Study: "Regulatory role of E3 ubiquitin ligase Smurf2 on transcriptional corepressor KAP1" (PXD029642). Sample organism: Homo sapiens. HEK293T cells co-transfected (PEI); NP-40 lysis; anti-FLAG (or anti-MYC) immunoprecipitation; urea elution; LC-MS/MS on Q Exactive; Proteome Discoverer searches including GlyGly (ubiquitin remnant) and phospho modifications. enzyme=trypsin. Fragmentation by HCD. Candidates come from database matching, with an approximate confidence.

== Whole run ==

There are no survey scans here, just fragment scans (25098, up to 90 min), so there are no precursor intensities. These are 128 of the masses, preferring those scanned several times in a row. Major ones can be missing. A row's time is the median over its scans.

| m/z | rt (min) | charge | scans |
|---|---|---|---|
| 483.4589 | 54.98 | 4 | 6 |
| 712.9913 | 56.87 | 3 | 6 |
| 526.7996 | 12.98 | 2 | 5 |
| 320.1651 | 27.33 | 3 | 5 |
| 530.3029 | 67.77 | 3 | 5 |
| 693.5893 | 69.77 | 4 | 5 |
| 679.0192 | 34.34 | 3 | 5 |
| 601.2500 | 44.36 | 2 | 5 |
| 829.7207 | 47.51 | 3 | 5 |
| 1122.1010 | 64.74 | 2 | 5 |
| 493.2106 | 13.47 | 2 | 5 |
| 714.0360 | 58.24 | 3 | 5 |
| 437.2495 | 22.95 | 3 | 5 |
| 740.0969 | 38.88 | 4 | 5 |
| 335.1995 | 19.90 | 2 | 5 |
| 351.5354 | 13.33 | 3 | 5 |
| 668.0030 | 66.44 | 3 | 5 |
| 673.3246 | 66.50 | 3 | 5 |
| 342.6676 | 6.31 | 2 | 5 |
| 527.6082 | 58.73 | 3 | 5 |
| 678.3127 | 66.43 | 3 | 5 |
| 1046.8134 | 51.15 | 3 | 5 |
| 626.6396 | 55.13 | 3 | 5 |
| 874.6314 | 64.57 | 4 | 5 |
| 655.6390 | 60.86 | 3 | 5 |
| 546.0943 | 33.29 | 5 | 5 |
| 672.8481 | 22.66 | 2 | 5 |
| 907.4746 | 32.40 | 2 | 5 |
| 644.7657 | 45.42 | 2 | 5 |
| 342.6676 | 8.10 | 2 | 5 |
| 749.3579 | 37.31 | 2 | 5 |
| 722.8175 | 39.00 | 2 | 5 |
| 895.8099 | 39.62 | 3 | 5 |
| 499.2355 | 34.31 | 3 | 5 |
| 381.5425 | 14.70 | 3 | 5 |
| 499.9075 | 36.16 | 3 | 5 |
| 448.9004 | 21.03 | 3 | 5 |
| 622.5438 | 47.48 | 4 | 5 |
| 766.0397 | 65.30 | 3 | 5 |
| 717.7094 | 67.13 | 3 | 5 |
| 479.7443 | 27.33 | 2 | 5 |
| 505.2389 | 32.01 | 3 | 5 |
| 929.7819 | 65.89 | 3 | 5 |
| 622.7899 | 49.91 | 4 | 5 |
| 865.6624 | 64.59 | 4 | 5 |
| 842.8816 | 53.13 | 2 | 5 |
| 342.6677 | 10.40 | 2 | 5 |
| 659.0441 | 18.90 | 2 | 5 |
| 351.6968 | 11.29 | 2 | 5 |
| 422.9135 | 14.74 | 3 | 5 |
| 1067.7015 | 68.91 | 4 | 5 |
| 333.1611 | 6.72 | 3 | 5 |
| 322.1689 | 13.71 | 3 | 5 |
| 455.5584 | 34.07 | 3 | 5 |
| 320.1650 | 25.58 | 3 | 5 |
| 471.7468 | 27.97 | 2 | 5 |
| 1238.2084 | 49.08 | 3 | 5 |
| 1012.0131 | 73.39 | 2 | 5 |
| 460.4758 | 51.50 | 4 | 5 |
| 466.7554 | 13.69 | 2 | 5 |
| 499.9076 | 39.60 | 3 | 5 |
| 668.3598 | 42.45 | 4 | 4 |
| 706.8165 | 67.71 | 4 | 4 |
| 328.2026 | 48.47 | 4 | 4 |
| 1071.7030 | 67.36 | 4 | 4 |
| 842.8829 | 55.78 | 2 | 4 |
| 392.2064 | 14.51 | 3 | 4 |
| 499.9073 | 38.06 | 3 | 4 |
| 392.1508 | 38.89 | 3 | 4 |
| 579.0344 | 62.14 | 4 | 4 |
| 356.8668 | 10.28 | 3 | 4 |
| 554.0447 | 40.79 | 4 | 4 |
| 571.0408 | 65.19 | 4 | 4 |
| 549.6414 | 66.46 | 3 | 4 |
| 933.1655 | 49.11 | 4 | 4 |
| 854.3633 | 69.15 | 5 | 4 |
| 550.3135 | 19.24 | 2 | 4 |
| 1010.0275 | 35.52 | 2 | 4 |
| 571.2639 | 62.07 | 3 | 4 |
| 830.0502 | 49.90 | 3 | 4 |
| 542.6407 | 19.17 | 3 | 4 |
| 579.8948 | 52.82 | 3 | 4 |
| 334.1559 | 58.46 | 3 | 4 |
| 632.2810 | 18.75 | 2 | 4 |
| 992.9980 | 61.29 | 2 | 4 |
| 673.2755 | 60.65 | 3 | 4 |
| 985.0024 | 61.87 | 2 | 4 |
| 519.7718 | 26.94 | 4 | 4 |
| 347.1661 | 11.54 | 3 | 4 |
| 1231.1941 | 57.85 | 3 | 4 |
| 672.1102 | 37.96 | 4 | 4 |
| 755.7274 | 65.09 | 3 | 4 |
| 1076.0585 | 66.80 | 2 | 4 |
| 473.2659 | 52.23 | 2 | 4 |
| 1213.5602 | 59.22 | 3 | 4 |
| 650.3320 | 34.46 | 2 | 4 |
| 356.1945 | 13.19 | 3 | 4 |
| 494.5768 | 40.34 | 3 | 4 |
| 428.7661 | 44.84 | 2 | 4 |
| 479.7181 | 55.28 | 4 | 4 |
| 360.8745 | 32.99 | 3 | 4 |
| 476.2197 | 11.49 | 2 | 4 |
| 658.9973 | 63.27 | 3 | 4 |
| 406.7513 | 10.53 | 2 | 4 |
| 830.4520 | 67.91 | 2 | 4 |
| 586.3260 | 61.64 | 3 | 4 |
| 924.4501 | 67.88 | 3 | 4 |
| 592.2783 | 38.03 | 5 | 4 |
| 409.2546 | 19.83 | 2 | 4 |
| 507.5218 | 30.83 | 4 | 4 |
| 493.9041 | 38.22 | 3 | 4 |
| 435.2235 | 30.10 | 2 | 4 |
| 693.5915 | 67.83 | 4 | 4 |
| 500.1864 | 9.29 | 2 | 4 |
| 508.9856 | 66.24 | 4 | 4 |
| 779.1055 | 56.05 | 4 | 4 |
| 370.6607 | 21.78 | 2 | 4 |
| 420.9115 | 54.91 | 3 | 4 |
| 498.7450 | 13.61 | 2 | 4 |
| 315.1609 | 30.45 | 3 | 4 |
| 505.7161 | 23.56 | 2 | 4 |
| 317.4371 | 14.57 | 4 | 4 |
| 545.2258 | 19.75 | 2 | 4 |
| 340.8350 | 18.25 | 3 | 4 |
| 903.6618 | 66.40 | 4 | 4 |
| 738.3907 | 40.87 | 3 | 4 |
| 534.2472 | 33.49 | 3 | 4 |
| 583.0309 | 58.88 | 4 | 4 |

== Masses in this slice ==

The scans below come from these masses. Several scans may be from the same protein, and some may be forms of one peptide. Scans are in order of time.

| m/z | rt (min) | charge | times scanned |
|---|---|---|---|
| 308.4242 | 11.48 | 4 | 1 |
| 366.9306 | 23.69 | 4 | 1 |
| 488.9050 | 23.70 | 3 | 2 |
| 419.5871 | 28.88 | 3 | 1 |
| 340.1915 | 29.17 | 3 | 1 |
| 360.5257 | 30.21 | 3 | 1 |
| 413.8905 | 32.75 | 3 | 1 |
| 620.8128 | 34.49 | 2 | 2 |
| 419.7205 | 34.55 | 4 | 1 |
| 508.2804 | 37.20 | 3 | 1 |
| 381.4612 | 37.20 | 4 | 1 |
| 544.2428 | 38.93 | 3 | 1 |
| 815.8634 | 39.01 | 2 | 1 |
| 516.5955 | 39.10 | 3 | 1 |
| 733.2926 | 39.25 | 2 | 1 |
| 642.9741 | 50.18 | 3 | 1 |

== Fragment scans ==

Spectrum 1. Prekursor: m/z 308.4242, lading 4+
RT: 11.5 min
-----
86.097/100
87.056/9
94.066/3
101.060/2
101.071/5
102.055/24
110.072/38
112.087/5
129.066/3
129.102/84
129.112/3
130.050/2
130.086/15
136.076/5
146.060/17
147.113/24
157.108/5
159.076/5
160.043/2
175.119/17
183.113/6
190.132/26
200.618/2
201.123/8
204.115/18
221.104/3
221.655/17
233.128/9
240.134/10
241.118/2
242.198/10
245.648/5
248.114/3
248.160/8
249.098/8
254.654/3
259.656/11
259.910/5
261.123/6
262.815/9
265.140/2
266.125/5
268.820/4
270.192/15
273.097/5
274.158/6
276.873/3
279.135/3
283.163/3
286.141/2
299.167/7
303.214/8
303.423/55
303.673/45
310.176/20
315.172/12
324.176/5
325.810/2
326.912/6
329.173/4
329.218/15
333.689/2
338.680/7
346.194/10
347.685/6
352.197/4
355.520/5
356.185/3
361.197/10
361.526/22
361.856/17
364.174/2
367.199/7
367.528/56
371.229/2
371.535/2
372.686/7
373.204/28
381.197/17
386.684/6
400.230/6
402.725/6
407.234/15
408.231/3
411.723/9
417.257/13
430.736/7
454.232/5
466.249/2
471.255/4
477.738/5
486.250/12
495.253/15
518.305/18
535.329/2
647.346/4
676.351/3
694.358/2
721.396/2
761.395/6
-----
Best match: IKEVNETNKR
Probability correct: 0.99
Protein: E3 ubiquitin-protein ligase TRIM33 (TRIM33, Q9UPN9)
Fragment matches: 175.12 -> y(1), 303.21 -> y(2), 417.26 -> y(3), 518.31 -> y(4), 259.66 -> y(4)++, 647.35 -> y(5), 324.18 -> y(5)++, 761.40 -> y(6), 381.20 -> y(6)++, 430.74 -> y(7)++, 495.25 -> y(8)++, 373.20 -> y(9)+++, 371.23 -> b(3), 157.11 -> y(1)-H2O, 400.23 -> y(3)-NH3, 200.62 -> y(3)-NH3++, 315.17 -> y(5)-H2O++, 372.69 -> y(6)-NH3++, 486.25 -> y(8)-H2O++, 471.26 -> KEVN internal, 86.10 -> imm. L/I, 87.06 -> imm. N, 102.06 -> imm. E, 112.09 -> imm. R-NH3, 129.11 -> imm. R

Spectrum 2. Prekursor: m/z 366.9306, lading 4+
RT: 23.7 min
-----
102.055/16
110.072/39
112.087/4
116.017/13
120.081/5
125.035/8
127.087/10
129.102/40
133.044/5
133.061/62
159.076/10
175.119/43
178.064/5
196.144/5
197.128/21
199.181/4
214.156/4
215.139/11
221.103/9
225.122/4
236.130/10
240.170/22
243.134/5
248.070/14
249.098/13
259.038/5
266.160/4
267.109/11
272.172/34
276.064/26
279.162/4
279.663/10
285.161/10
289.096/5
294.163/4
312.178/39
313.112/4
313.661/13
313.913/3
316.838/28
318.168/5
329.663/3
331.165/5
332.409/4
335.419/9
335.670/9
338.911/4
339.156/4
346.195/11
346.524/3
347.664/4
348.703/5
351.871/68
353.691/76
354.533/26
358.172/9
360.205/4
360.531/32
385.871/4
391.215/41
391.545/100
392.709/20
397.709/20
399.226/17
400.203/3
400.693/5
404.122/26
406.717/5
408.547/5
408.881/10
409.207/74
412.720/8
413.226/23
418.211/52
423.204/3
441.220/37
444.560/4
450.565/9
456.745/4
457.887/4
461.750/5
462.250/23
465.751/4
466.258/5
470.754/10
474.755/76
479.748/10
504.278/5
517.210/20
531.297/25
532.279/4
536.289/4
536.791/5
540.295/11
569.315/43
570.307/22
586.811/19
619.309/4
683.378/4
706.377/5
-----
Best match: DC(+57.02)QLLEHKEHR
Probability correct: 0.99
Protein: E3 ubiquitin-protein ligase TRIM33 (TRIM33, Q9UPN9) (or a close relative)
Fragment matches: 175.12 -> y(1), 312.18 -> y(2), 441.22 -> y(3), 569.32 -> y(4), 285.16 -> y(4)++, 706.38 -> y(5), 353.69 -> y(5)++, 236.13 -> y(5)+++, 418.21 -> y(6)++, 474.76 -> y(7)++, 316.84 -> y(7)+++, 531.30 -> y(8)++, 354.53 -> y(8)+++, 450.57 -> y(10)+++, 276.06 -> b(2), 404.12 -> b(3), 517.21 -> b(4), 409.21 -> y(6)-H2O++, 465.75 -> y(7)-H2O++, 586.81 -> y(9)-NH3++, 248.07 -> a(2), 215.14 -> LE-CO internal, 225.12 -> LE-H2O internal, 243.13 -> LE internal, 249.10 -> EH-H2O internal, 266.16 -> HK internal, 267.11 -> EH internal, 289.10 -> C(+57.02)Q internal, 102.06 -> imm. E, 110.07 -> imm. H, 112.09 -> imm. R-NH3, 133.04 -> imm. C(cam)

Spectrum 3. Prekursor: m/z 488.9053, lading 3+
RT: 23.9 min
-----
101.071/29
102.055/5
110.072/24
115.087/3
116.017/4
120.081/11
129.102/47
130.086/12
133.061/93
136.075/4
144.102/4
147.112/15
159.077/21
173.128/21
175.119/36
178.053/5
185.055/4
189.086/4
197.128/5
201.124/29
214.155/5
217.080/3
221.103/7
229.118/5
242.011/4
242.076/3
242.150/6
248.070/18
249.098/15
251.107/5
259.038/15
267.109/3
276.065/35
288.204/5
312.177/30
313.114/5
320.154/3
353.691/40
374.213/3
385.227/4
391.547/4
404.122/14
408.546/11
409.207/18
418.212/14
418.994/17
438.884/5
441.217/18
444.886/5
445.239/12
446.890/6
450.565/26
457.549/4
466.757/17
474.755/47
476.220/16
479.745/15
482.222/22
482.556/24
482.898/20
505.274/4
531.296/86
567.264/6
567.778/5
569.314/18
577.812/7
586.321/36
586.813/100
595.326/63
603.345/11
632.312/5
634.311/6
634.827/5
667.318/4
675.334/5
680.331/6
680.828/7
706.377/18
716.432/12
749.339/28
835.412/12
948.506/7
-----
The same neutral mass as scan 2, in a different charge state and at about the same time. Recurring here: that scan's y(3), y(4), y(5), y(5)++, y(6)++, y(7)++, y(8)++ and y(10)+++.
Best match: DC(+57.02)QLLEHKEHR
Probability correct: 0.99
Protein: E3 ubiquitin-protein ligase TRIM33 (TRIM33, Q9UPN9) (or a close relative)
Fragment matches: 175.12 -> y(1), 312.18 -> y(2), 441.22 -> y(3), 569.31 -> y(4), 706.38 -> y(5), 353.69 -> y(5)++, 835.41 -> y(6), 418.21 -> y(6)++, 948.51 -> y(7), 474.76 -> y(7)++, 531.30 -> y(8)++, 595.33 -> y(9)++, 675.33 -> y(10)++, 450.57 -> y(10)+++, 276.07 -> b(2), 404.12 -> b(3), 409.21 -> y(6)-H2O++, 586.32 -> y(9)-H2O++, 586.81 -> y(9)-NH3++, 248.07 -> a(2), 482.90 -> precursor-H2O+++, 214.16 -> QL-CO internal, 242.15 -> QL internal, 249.10 -> EH-H2O internal, 267.11 -> EH internal, 101.07 -> imm. Q, 102.06 -> imm. E, 110.07 -> imm. H

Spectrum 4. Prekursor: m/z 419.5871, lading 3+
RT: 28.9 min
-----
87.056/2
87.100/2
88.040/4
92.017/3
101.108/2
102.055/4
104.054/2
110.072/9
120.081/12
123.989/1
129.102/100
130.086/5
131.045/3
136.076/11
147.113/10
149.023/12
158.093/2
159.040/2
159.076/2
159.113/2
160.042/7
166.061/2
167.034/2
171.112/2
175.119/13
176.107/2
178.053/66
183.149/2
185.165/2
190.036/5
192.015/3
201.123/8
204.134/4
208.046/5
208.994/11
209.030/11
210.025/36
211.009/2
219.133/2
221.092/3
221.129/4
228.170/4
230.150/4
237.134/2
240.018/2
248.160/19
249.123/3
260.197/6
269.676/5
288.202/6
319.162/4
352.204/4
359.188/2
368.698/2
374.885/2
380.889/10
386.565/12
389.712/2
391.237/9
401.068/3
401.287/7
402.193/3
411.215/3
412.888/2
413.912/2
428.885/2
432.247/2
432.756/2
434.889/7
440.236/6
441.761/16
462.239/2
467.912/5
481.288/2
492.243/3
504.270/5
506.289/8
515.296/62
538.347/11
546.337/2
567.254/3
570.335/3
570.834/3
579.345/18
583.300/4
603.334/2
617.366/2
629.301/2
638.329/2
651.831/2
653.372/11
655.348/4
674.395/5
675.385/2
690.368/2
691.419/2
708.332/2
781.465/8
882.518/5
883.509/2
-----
Best match: VKFTKDHLIR
Probability correct: 0.99
Protein: E3 ubiquitin-protein ligase TRIM33 (TRIM33, Q9UPN9)
Fragment matches: 175.12 -> y(1), 288.20 -> y(2), 401.29 -> y(3), 538.35 -> y(4), 269.68 -> y(4)++, 653.37 -> y(5), 781.47 -> y(6), 391.24 -> y(6)++, 882.52 -> y(7), 441.76 -> y(7)++, 515.30 -> y(8)++, 579.35 -> y(9)++, 386.57 -> y(9)+++, 228.17 -> b(2), 158.09 -> y(1)-NH3, 432.76 -> y(7)-H2O++, 506.29 -> y(8)-H2O++, 570.34 -> y(9)-H2O++, 570.83 -> y(9)-NH3++, 413.91 -> precursor-NH3+++, 492.24 -> FTKD internal, 88.04 -> imm. D, 101.11 -> imm. K, 110.07 -> imm. H, 120.08 -> imm. F

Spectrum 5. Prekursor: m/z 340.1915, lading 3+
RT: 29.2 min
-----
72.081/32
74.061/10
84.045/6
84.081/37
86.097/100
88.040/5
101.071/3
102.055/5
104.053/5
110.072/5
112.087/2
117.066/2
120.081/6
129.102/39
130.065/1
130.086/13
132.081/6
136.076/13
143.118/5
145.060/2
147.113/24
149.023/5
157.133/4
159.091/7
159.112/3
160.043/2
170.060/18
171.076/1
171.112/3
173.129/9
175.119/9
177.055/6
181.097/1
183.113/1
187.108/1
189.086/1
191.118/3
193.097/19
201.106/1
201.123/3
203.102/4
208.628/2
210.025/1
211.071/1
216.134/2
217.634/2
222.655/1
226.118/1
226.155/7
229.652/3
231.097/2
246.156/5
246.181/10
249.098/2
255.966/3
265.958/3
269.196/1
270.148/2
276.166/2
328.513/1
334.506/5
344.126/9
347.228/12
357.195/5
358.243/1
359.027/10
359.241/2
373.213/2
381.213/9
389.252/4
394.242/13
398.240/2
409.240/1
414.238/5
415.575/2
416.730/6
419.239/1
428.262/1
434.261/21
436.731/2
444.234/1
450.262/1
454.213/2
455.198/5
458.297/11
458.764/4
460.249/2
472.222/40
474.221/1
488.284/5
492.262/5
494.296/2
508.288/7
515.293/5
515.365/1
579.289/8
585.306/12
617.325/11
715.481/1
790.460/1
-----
Best match: KPMDLSTVK
Probability correct: 0.99
Protein: E3 ubiquitin-protein ligase TRIM33 (TRIM33, Q9UPN9)
Fragment matches: 147.11 -> y(1), 74.06 -> y(1)++, 246.18 -> y(2), 347.23 -> y(3), 434.26 -> y(4), 217.63 -> y(4)++, 226.16 -> b(2), 357.20 -> b(3), 472.22 -> b(4), 585.31 -> b(5), 436.73 -> b(8)++, 129.10 -> y(1)-H2O, 130.09 -> y(1)-NH3, 208.63 -> y(4)-H2O++, 454.21 -> b(4)-H2O, 455.20 -> b(4)-NH3, 171.08 -> ST-H2O internal, 173.13 -> LS-CO internal, 183.11 -> LS-H2O internal, 189.09 -> ST internal, 201.12 -> LS internal, 344.13 -> PMD internal, 72.08 -> imm. V, 84.08 -> imm. K-NH3, 86.10 -> imm. L/I, 88.04 -> imm. D, 104.05 -> imm. M

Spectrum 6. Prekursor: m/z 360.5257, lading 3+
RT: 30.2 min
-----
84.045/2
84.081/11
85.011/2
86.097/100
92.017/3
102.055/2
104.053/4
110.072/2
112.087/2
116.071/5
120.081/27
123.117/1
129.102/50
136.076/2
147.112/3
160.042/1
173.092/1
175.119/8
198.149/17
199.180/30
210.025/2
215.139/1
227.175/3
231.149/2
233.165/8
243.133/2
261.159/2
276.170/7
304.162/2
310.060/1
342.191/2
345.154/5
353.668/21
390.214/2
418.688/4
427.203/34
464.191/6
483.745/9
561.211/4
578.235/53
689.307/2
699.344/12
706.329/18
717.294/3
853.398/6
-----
Best match: LIFKNC(+57.02)ER
Probability correct: 0.99
Protein: E3 ubiquitin-protein ligase TRIM33 (TRIM33, Q9UPN9)
Fragment matches: 175.12 -> y(1), 304.16 -> y(2), 464.19 -> y(3), 578.24 -> y(4), 706.33 -> y(5), 353.67 -> y(5)++, 853.40 -> y(6), 427.20 -> y(6)++, 483.75 -> y(7)++, 227.18 -> b(2), 561.21 -> y(4)-NH3, 689.31 -> y(5)-NH3, 345.15 -> y(5)-NH3++, 418.69 -> y(6)-NH3++, 199.18 -> a(2), 233.17 -> IF-CO internal, 261.16 -> IF internal, 276.17 -> FK internal, 390.21 -> FKN internal, 84.05 -> imm. E-H2O, 84.08 -> imm. K-NH3, 86.10 -> imm. L/I, 102.06 -> imm. E, 112.09 -> imm. R-NH3, 120.08 -> imm. F

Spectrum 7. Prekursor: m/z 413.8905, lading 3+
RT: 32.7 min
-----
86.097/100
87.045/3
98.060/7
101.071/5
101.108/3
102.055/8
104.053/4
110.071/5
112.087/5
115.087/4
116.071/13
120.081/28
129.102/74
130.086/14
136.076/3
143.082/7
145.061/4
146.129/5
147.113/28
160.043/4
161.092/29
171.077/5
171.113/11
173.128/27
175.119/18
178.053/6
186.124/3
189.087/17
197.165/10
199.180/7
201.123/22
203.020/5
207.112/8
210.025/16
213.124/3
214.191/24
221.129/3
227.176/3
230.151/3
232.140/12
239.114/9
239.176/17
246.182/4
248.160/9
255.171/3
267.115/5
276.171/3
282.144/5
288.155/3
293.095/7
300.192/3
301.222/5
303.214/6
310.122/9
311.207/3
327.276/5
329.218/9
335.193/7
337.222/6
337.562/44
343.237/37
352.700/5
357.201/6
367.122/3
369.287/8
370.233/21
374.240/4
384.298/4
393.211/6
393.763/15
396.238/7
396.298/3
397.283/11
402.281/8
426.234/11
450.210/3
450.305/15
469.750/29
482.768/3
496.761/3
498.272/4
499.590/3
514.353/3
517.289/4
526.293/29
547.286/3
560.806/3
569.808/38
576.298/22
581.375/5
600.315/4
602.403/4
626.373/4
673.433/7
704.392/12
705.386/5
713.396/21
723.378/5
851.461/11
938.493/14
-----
Best match: TSLSFKSDQVK
Probability correct: 0.99
Protein: E3 ubiquitin-protein ligase TRIM33 (TRIM33, Q9UPN9)
Fragment matches: 147.11 -> y(1), 246.18 -> y(2), 374.24 -> y(3), 576.30 -> y(5), 704.39 -> y(6), 352.70 -> y(6)++, 851.46 -> y(7), 426.23 -> y(7)++, 938.49 -> y(8), 469.75 -> y(8)++, 526.29 -> y(9)++, 569.81 -> y(10)++, 189.09 -> b(2), 129.10 -> y(1)-H2O, 130.09 -> y(1)-NH3, 517.29 -> y(9)-H2O++, 560.81 -> y(10)-H2O++, 171.08 -> b(2)-H2O, 161.09 -> a(2), 288.16 -> SLS internal, 86.10 -> imm. L/I, 101.07 -> imm. Q, 101.11 -> imm. K, 120.08 -> imm. F

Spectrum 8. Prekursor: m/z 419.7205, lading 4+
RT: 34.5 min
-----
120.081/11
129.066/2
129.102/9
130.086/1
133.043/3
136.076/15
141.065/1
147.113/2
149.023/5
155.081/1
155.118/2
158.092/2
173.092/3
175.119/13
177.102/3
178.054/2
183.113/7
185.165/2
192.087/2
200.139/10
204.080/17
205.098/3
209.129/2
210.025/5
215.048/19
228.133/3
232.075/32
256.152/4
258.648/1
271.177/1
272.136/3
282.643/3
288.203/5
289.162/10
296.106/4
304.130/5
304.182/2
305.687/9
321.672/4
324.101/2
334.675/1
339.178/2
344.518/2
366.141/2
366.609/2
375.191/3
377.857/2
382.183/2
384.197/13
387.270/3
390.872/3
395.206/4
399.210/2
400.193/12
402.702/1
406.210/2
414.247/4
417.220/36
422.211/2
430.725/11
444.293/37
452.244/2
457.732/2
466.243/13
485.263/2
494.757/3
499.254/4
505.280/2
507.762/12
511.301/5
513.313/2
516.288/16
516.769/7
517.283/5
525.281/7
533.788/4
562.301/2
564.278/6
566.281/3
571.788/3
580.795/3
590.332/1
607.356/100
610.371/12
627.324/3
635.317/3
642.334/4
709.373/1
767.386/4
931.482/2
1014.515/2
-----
Best match: KNYVHFAATQVQNR
Probability correct: 0.99
Protein: E3 ubiquitin-protein ligase TRIM33 (TRIM33, Q9UPN9)
Fragment matches: 175.12 -> y(1), 289.16 -> y(2), 417.22 -> y(3), 516.29 -> y(4), 258.65 -> y(4)++, 406.21 -> b(3), 505.28 -> b(4), 642.33 -> b(5), 321.67 -> b(5)++, 395.21 -> b(6)++, 430.73 -> b(7)++, 931.48 -> b(8), 466.24 -> b(8)++, 516.77 -> b(9)++, 580.80 -> b(10)++, 158.09 -> y(1)-NH3, 272.14 -> y(2)-NH3, 399.21 -> y(3)-H2O, 400.19 -> y(3)-NH3, 627.32 -> y(5)-NH3, 422.21 -> b(7)-NH3++, 457.73 -> b(8)-NH3++, 1014.52 -> b(9)-H2O, 507.76 -> b(9)-H2O++, 571.79 -> b(10)-H2O++, 120.08 -> imm. F, 136.08 -> imm. Y

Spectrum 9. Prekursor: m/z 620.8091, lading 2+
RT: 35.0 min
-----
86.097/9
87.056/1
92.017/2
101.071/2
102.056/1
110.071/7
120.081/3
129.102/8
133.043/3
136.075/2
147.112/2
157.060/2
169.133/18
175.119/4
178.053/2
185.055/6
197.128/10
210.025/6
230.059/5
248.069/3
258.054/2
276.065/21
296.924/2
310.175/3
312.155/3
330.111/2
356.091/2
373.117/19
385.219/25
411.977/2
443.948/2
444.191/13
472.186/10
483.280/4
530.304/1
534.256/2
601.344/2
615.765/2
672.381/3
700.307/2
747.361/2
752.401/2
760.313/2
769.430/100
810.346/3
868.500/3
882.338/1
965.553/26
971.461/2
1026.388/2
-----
Best match: C(+57.02)DPVPAANGAIR
Probability correct: 0.99
Protein: E3 ubiquitin-protein ligase TRIM33 (TRIM33, Q9UPN9)
Fragment matches: 175.12 -> y(1), 530.30 -> y(5), 601.34 -> y(6), 672.38 -> y(7), 769.43 -> y(8), 385.22 -> y(8)++, 868.50 -> y(9), 965.55 -> y(10), 483.28 -> y(10)++, 276.07 -> b(2), 373.12 -> b(3), 472.19 -> b(4), 752.40 -> y(8)-NH3, 258.05 -> b(2)-H2O, 133.04 -> a(1), 248.07 -> a(2), 444.19 -> a(4), 169.13 -> PV-CO internal, 197.13 -> PV internal, 312.16 -> DPV internal, 86.10 -> imm. L/I, 87.06 -> imm. N

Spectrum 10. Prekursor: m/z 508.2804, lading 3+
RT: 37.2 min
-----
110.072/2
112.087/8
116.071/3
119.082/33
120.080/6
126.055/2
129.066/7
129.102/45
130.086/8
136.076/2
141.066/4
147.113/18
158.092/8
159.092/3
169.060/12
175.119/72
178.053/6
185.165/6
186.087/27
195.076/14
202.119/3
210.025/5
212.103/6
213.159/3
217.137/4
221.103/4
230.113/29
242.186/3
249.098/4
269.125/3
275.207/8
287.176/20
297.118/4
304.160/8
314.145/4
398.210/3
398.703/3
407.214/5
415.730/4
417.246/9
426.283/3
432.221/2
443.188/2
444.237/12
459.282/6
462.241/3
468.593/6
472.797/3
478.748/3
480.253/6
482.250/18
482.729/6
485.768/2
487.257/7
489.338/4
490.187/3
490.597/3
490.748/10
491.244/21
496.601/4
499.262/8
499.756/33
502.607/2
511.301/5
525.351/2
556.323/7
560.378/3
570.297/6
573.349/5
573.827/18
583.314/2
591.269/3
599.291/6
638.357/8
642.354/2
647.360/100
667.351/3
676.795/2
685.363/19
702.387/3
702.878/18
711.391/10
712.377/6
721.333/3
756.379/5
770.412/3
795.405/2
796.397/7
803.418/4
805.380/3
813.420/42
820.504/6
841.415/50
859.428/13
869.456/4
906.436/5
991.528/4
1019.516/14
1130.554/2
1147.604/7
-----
Best match: TQFSDRDLATLKK
Probability correct: 0.99
Protein: Highly divergent homeobox (HDX, Q7Z353)
Fragment matches: 147.11 -> y(1), 275.21 -> y(2), 489.34 -> y(4), 560.38 -> y(5), 472.80 -> y(8)++, 573.83 -> y(10)++, 647.36 -> y(11)++, 711.39 -> y(12)++, 230.11 -> b(2), 129.10 -> y(1)-H2O, 130.09 -> y(1)-NH3, 638.36 -> y(11)-H2O++, 702.39 -> y(12)-H2O++, 702.88 -> y(12)-NH3++, 212.10 -> b(2)-H2O, 202.12 -> a(2), 502.61 -> precursor-NH3+++, 112.09 -> imm. R-NH3, 120.08 -> imm. F

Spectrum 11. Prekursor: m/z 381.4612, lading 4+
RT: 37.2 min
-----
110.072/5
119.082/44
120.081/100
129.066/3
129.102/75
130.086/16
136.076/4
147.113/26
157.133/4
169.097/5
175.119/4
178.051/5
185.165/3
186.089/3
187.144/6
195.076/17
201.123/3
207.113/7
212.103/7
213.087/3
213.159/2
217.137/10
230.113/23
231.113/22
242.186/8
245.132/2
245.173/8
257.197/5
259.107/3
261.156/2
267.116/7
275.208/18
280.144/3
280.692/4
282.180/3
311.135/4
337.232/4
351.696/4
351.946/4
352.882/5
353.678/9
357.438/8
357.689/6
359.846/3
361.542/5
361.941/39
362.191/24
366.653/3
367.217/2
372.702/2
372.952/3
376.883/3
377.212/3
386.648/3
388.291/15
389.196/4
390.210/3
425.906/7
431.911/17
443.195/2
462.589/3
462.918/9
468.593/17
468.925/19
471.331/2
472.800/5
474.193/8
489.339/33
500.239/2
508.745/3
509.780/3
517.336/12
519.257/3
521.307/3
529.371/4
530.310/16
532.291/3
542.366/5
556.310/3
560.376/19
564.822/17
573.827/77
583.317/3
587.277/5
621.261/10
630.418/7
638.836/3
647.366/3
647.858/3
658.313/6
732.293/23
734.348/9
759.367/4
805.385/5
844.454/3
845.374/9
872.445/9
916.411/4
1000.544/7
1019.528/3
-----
Same neutral mass as scan 10, in a different charge state and at about the same time. The peaks in common include scan 10's b(2), y(1), y(2), y(4), y(5), y(8)++, y(10)++ and y(11)++.
Best match: TQFSDRDLATLKK
Probability correct: 0.99
Protein: Highly divergent homeobox (HDX, Q7Z353)
Fragment matches: 147.11 -> y(1), 275.21 -> y(2), 388.29 -> y(3), 489.34 -> y(4), 245.17 -> y(4)++, 560.38 -> y(5), 280.69 -> y(5)++, 337.23 -> y(6)++, 472.80 -> y(8)++, 530.31 -> y(9)++, 573.83 -> y(10)++, 647.37 -> y(11)++, 431.91 -> y(11)+++, 230.11 -> b(2), 129.10 -> y(1)-H2O, 130.09 -> y(1)-NH3, 257.20 -> y(2)-H2O, 471.33 -> y(4)-H2O, 542.37 -> y(5)-H2O, 521.31 -> y(9)-H2O++, 564.82 -> y(10)-H2O++, 212.10 -> b(2)-H2O, 213.09 -> b(2)-NH3, 508.75 -> b(9)-H2O++, 242.19 -> LK internal, 474.19 -> SDRD internal, 120.08 -> imm. F

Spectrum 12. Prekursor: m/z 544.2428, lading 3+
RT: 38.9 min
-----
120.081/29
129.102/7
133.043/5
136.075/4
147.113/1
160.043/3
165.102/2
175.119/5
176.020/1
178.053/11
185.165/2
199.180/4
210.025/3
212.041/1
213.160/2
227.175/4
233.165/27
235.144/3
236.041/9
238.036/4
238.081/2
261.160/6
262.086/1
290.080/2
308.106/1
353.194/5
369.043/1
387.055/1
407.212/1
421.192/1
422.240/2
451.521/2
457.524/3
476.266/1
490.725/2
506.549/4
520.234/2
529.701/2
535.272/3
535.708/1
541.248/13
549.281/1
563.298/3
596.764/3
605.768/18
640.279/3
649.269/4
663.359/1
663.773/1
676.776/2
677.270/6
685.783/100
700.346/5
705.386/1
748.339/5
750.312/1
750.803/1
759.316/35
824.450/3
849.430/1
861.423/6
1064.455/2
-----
Best match: LFC(+57.02)ETC(+57.02)DRLTC(+57.02)R
Probability correct: 0.99
Protein: E3 ubiquitin-protein ligase TRIM33 (TRIM33, Q9UPN9)
Fragment matches: 175.12 -> y(1), 549.28 -> y(4), 705.39 -> y(5), 353.19 -> y(5)++, 490.73 -> y(7)++, 541.25 -> y(8)++, 605.77 -> y(9)++, 685.78 -> y(10)++, 457.52 -> y(10)+++, 759.32 -> y(11)++, 506.55 -> y(11)+++, 261.16 -> b(2), 421.19 -> b(3), 1064.46 -> y(8)-NH3, 596.76 -> y(9)-H2O++, 676.78 -> y(10)-H2O++, 677.27 -> y(10)-NH3++, 750.31 -> y(11)-H2O++, 750.80 -> y(11)-NH3++, 640.28 -> b(10)-NH3++, 233.17 -> a(2), 262.09 -> TC(+57.02) internal, 290.08 -> C(+57.02)E internal, 308.11 -> FC(+57.02) internal, 120.08 -> imm. F, 133.04 -> imm. C(cam)

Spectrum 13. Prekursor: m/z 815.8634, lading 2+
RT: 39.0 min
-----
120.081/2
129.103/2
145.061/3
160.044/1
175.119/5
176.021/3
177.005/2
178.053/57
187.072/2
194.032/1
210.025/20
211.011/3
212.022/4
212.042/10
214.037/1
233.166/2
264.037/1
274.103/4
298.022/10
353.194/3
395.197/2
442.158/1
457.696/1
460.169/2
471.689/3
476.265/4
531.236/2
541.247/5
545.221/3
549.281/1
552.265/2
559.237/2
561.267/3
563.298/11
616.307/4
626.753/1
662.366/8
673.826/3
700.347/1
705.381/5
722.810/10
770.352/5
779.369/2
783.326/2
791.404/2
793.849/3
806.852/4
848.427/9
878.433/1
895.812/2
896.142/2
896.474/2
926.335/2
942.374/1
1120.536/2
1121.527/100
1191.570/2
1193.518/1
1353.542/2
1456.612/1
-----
Same neutral mass as scan 12, at another charge and at about the same time. The peaks in common include scan 12's y(1), y(4), y(5) and y(8)++.
Best match: LFC(+57.02)ETC(+57.02)DRLTC(+57.02)R
Probability correct: 0.90
Protein: E3 ubiquitin-protein ligase TRIM33 (TRIM33, Q9UPN9)
Fragment matches: 175.12 -> y(1), 549.28 -> y(4), 705.38 -> y(5), 541.25 -> y(8)++, 926.34 -> b(7), 1456.61 -> b(11), 1353.54 -> y(10)-NH3, 233.17 -> a(2), 806.85 -> precursor-H2O++, 120.08 -> imm. F

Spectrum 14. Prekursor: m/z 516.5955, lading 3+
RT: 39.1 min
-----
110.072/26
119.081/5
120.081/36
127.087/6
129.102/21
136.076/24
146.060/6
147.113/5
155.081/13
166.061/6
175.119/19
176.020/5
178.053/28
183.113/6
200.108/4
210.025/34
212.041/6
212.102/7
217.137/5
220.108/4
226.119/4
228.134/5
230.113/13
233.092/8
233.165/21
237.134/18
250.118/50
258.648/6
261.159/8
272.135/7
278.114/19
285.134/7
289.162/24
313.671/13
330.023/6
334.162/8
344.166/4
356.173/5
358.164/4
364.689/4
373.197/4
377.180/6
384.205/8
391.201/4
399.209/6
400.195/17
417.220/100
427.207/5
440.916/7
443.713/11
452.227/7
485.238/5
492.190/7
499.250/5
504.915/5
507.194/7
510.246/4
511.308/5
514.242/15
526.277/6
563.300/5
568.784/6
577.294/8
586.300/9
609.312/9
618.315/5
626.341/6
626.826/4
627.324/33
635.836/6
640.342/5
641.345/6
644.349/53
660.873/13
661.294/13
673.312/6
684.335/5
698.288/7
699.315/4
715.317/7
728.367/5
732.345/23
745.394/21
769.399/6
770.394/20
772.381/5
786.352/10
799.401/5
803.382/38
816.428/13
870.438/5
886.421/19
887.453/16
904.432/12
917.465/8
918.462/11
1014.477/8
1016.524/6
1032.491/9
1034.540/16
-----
Compared with scan 8, the neutral mass is about 128.09 Da lighter. Recurring here: scan 8's y(1), y(2), y(3) and y(4)++. Shifted by that mass: scan 8's b(3) to 278.11 (b(2) here), b(5) to 514.24 (b(4) here), b(8) to 803.38 (b(7) here).
Best match: NYVHFAATQVQNR
Probability correct: 0.99
Protein: E3 ubiquitin-protein ligase TRIM33 (TRIM33, Q9UPN9)
Fragment matches: 175.12 -> y(1), 289.16 -> y(2), 417.22 -> y(3), 258.65 -> y(4)++, 644.35 -> y(5), 745.39 -> y(6), 373.20 -> y(6)++, 816.43 -> y(7), 1034.54 -> y(9), 586.30 -> y(10)++, 391.20 -> y(10)+++, 635.84 -> y(11)++, 278.11 -> b(2), 377.18 -> b(3), 514.24 -> b(4), 732.35 -> b(6), 803.38 -> b(7), 904.43 -> b(8), 1032.49 -> b(9), 272.14 -> y(2)-NH3, 399.21 -> y(3)-H2O, 400.20 -> y(3)-NH3, 627.32 -> y(5)-NH3, 728.37 -> y(6)-NH3, 364.69 -> y(6)-NH3++, 799.40 -> y(7)-NH3, 870.44 -> y(8)-NH3, 1016.52 -> y(9)-H2O, 577.29 -> y(10)-H2O++, 626.83 -> y(11)-H2O++, 715.32 -> b(6)-NH3, 358.16 -> b(6)-NH3++, 786.35 -> b(7)-NH3, 886.42 -> b(8)-H2O, 443.71 -> b(8)-H2O++, 1014.48 -> b(9)-H2O, 250.12 -> a(2), 212.10 -> TQ-H2O internal, 228.13 -> QV internal, 230.11 -> TQ internal, 237.13 -> VH internal, 285.13 -> HF internal, 356.17 -> HFA internal, 384.21 -> VHF internal, 427.21 -> HFAA internal, 110.07 -> imm. H, 120.08 -> imm. F, 136.08 -> imm. Y

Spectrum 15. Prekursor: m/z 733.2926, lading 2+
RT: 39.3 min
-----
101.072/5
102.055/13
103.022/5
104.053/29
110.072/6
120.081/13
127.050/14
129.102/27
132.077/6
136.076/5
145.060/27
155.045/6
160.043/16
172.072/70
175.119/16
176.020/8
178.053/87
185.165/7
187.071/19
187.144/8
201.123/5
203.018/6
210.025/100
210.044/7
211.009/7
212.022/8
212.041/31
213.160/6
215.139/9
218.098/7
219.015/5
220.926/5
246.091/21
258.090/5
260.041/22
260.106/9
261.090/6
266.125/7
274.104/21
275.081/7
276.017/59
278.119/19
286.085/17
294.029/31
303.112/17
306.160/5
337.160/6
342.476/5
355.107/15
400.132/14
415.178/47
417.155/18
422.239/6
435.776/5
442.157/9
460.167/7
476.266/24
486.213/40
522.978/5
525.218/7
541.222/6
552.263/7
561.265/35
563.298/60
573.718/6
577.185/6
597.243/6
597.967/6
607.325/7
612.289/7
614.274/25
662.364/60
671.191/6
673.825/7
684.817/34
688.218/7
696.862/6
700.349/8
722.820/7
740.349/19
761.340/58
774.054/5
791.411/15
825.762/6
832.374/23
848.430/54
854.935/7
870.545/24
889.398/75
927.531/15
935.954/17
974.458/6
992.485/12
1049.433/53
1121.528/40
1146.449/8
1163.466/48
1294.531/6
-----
Best match: GNMNC(+57.02)GAFQAHQM
Probability correct: 0.99
Protein: E3 ubiquitin-protein ligase TRIM33 (TRIM33, Q9UPN9)
Fragment matches: 278.12 -> y(2), 415.18 -> y(3), 486.21 -> y(4), 614.27 -> y(5), 761.34 -> y(6), 832.37 -> y(7), 889.40 -> y(8), 1049.43 -> y(9), 525.22 -> y(9)++, 1163.47 -> y(10), 172.07 -> b(2), 303.11 -> b(3), 417.16 -> b(4), 577.19 -> b(5), 260.11 -> y(2)-H2O, 261.09 -> y(2)-NH3, 597.24 -> y(5)-NH3, 1146.45 -> y(10)-NH3, 155.05 -> b(2)-NH3, 286.09 -> b(3)-NH3, 400.13 -> b(4)-NH3, 688.22 -> b(7)-NH3, 337.16 -> QAH internal, 101.07 -> imm. Q, 104.05 -> imm. M, 110.07 -> imm. H, 120.08 -> imm. F

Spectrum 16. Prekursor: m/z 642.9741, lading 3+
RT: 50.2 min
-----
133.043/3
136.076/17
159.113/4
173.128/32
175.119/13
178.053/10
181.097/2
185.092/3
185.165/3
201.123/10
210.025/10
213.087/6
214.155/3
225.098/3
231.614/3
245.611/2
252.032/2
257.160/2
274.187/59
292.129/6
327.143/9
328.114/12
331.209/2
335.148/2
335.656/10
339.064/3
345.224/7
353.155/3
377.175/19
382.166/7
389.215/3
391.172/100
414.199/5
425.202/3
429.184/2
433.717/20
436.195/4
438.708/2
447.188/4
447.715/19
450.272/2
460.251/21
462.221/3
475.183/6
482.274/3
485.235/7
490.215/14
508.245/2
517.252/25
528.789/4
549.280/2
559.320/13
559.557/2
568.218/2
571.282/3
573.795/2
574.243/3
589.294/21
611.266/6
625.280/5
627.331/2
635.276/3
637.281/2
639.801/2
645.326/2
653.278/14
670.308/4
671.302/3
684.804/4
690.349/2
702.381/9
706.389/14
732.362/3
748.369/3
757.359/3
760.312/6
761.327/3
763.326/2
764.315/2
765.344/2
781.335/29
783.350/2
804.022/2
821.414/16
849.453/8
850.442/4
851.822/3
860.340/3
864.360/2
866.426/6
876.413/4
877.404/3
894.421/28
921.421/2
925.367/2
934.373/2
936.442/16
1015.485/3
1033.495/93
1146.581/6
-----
Best match: HSQHYQIPDDFVADVR
Probability correct: 0.99
Protein: E3 ubiquitin-protein ligase TRIM33 (TRIM33, Q9UPN9)
Fragment matches: 175.12 -> y(1), 274.19 -> y(2), 389.22 -> y(3), 460.25 -> y(4), 559.32 -> y(5), 706.39 -> y(6), 821.41 -> y(7), 936.44 -> y(8), 1033.50 -> y(9), 517.25 -> y(9)++, 1146.58 -> y(10), 573.80 -> y(10)++, 225.10 -> b(2), 353.16 -> b(3), 490.22 -> b(4), 245.61 -> b(4)++, 653.28 -> b(5), 327.14 -> b(5)++, 781.34 -> b(6), 391.17 -> b(6)++, 894.42 -> b(7), 447.72 -> b(7)++, 611.27 -> b(10)++, 684.80 -> b(11)++, 257.16 -> y(2)-NH3, 1015.49 -> y(9)-H2O, 508.25 -> y(9)-H2O++, 335.15 -> b(3)-H2O, 763.33 -> b(6)-H2O, 764.32 -> b(6)-NH3, 382.17 -> b(6)-H2O++, 876.41 -> b(7)-H2O, 438.71 -> b(7)-H2O++, 462.22 -> a(4), 625.28 -> a(5), 866.43 -> a(7), 185.09 -> PD-CO internal, 213.09 -> PD internal, 292.13 -> YQ internal, 328.11 -> PDD internal, 475.18 -> PDDF internal, 136.08 -> imm. Y

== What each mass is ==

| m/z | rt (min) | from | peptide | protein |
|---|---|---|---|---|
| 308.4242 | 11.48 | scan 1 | IKEVNETNKR | TRIM33 |
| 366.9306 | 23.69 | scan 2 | DC(+57.02)QLLEHKEHR | TRIM33 (or a close relative) |
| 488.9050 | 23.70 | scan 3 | DC(+57.02)QLLEHKEHR | TRIM33 (or a close relative) |
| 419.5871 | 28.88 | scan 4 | VKFTKDHLIR | TRIM33 |
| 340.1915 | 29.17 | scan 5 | KPMDLSTVK | TRIM33 |
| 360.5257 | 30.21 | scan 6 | LIFKNC(+57.02)ER | TRIM33 |
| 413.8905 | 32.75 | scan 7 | TSLSFKSDQVK | TRIM33 |
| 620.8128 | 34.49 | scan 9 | C(+57.02)DPVPAANGAIR | TRIM33 |
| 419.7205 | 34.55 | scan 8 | KNYVHFAATQVQNR | TRIM33 |
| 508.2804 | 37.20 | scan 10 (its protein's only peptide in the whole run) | TQFSDRDLATLKK | HDX (rests on one peptide) |
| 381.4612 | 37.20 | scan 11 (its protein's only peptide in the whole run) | TQFSDRDLATLKK | HDX (rests on one peptide) |
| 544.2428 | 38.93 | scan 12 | LFC(+57.02)ETC(+57.02)DRLTC(+57.02)R | TRIM33 |
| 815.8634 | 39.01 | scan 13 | LFC(+57.02)ETC(+57.02)DRLTC(+57.02)R | TRIM33 |
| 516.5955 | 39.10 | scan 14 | NYVHFAATQVQNR | TRIM33 |
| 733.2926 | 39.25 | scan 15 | GNMNC(+57.02)GAFQAHQM | TRIM33 |
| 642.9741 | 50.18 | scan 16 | HSQHYQIPDDFVADVR | TRIM33 |

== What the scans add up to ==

- Scans 1, 2, 3, 4, 5, 6, 7, 8, 9, 12, 13, 14, 15 and 16: 12 peptides of E3 ubiquitin-protein ligase TRIM33 (TRIM33, Q9UPN9). These scans cover residues 248-257, 286-308, 334-357, 447-458, 578-590, 764-774, 999-1007 and 1014-1037 of its 1127 residues. 1 of the peptides could also come from a close relative.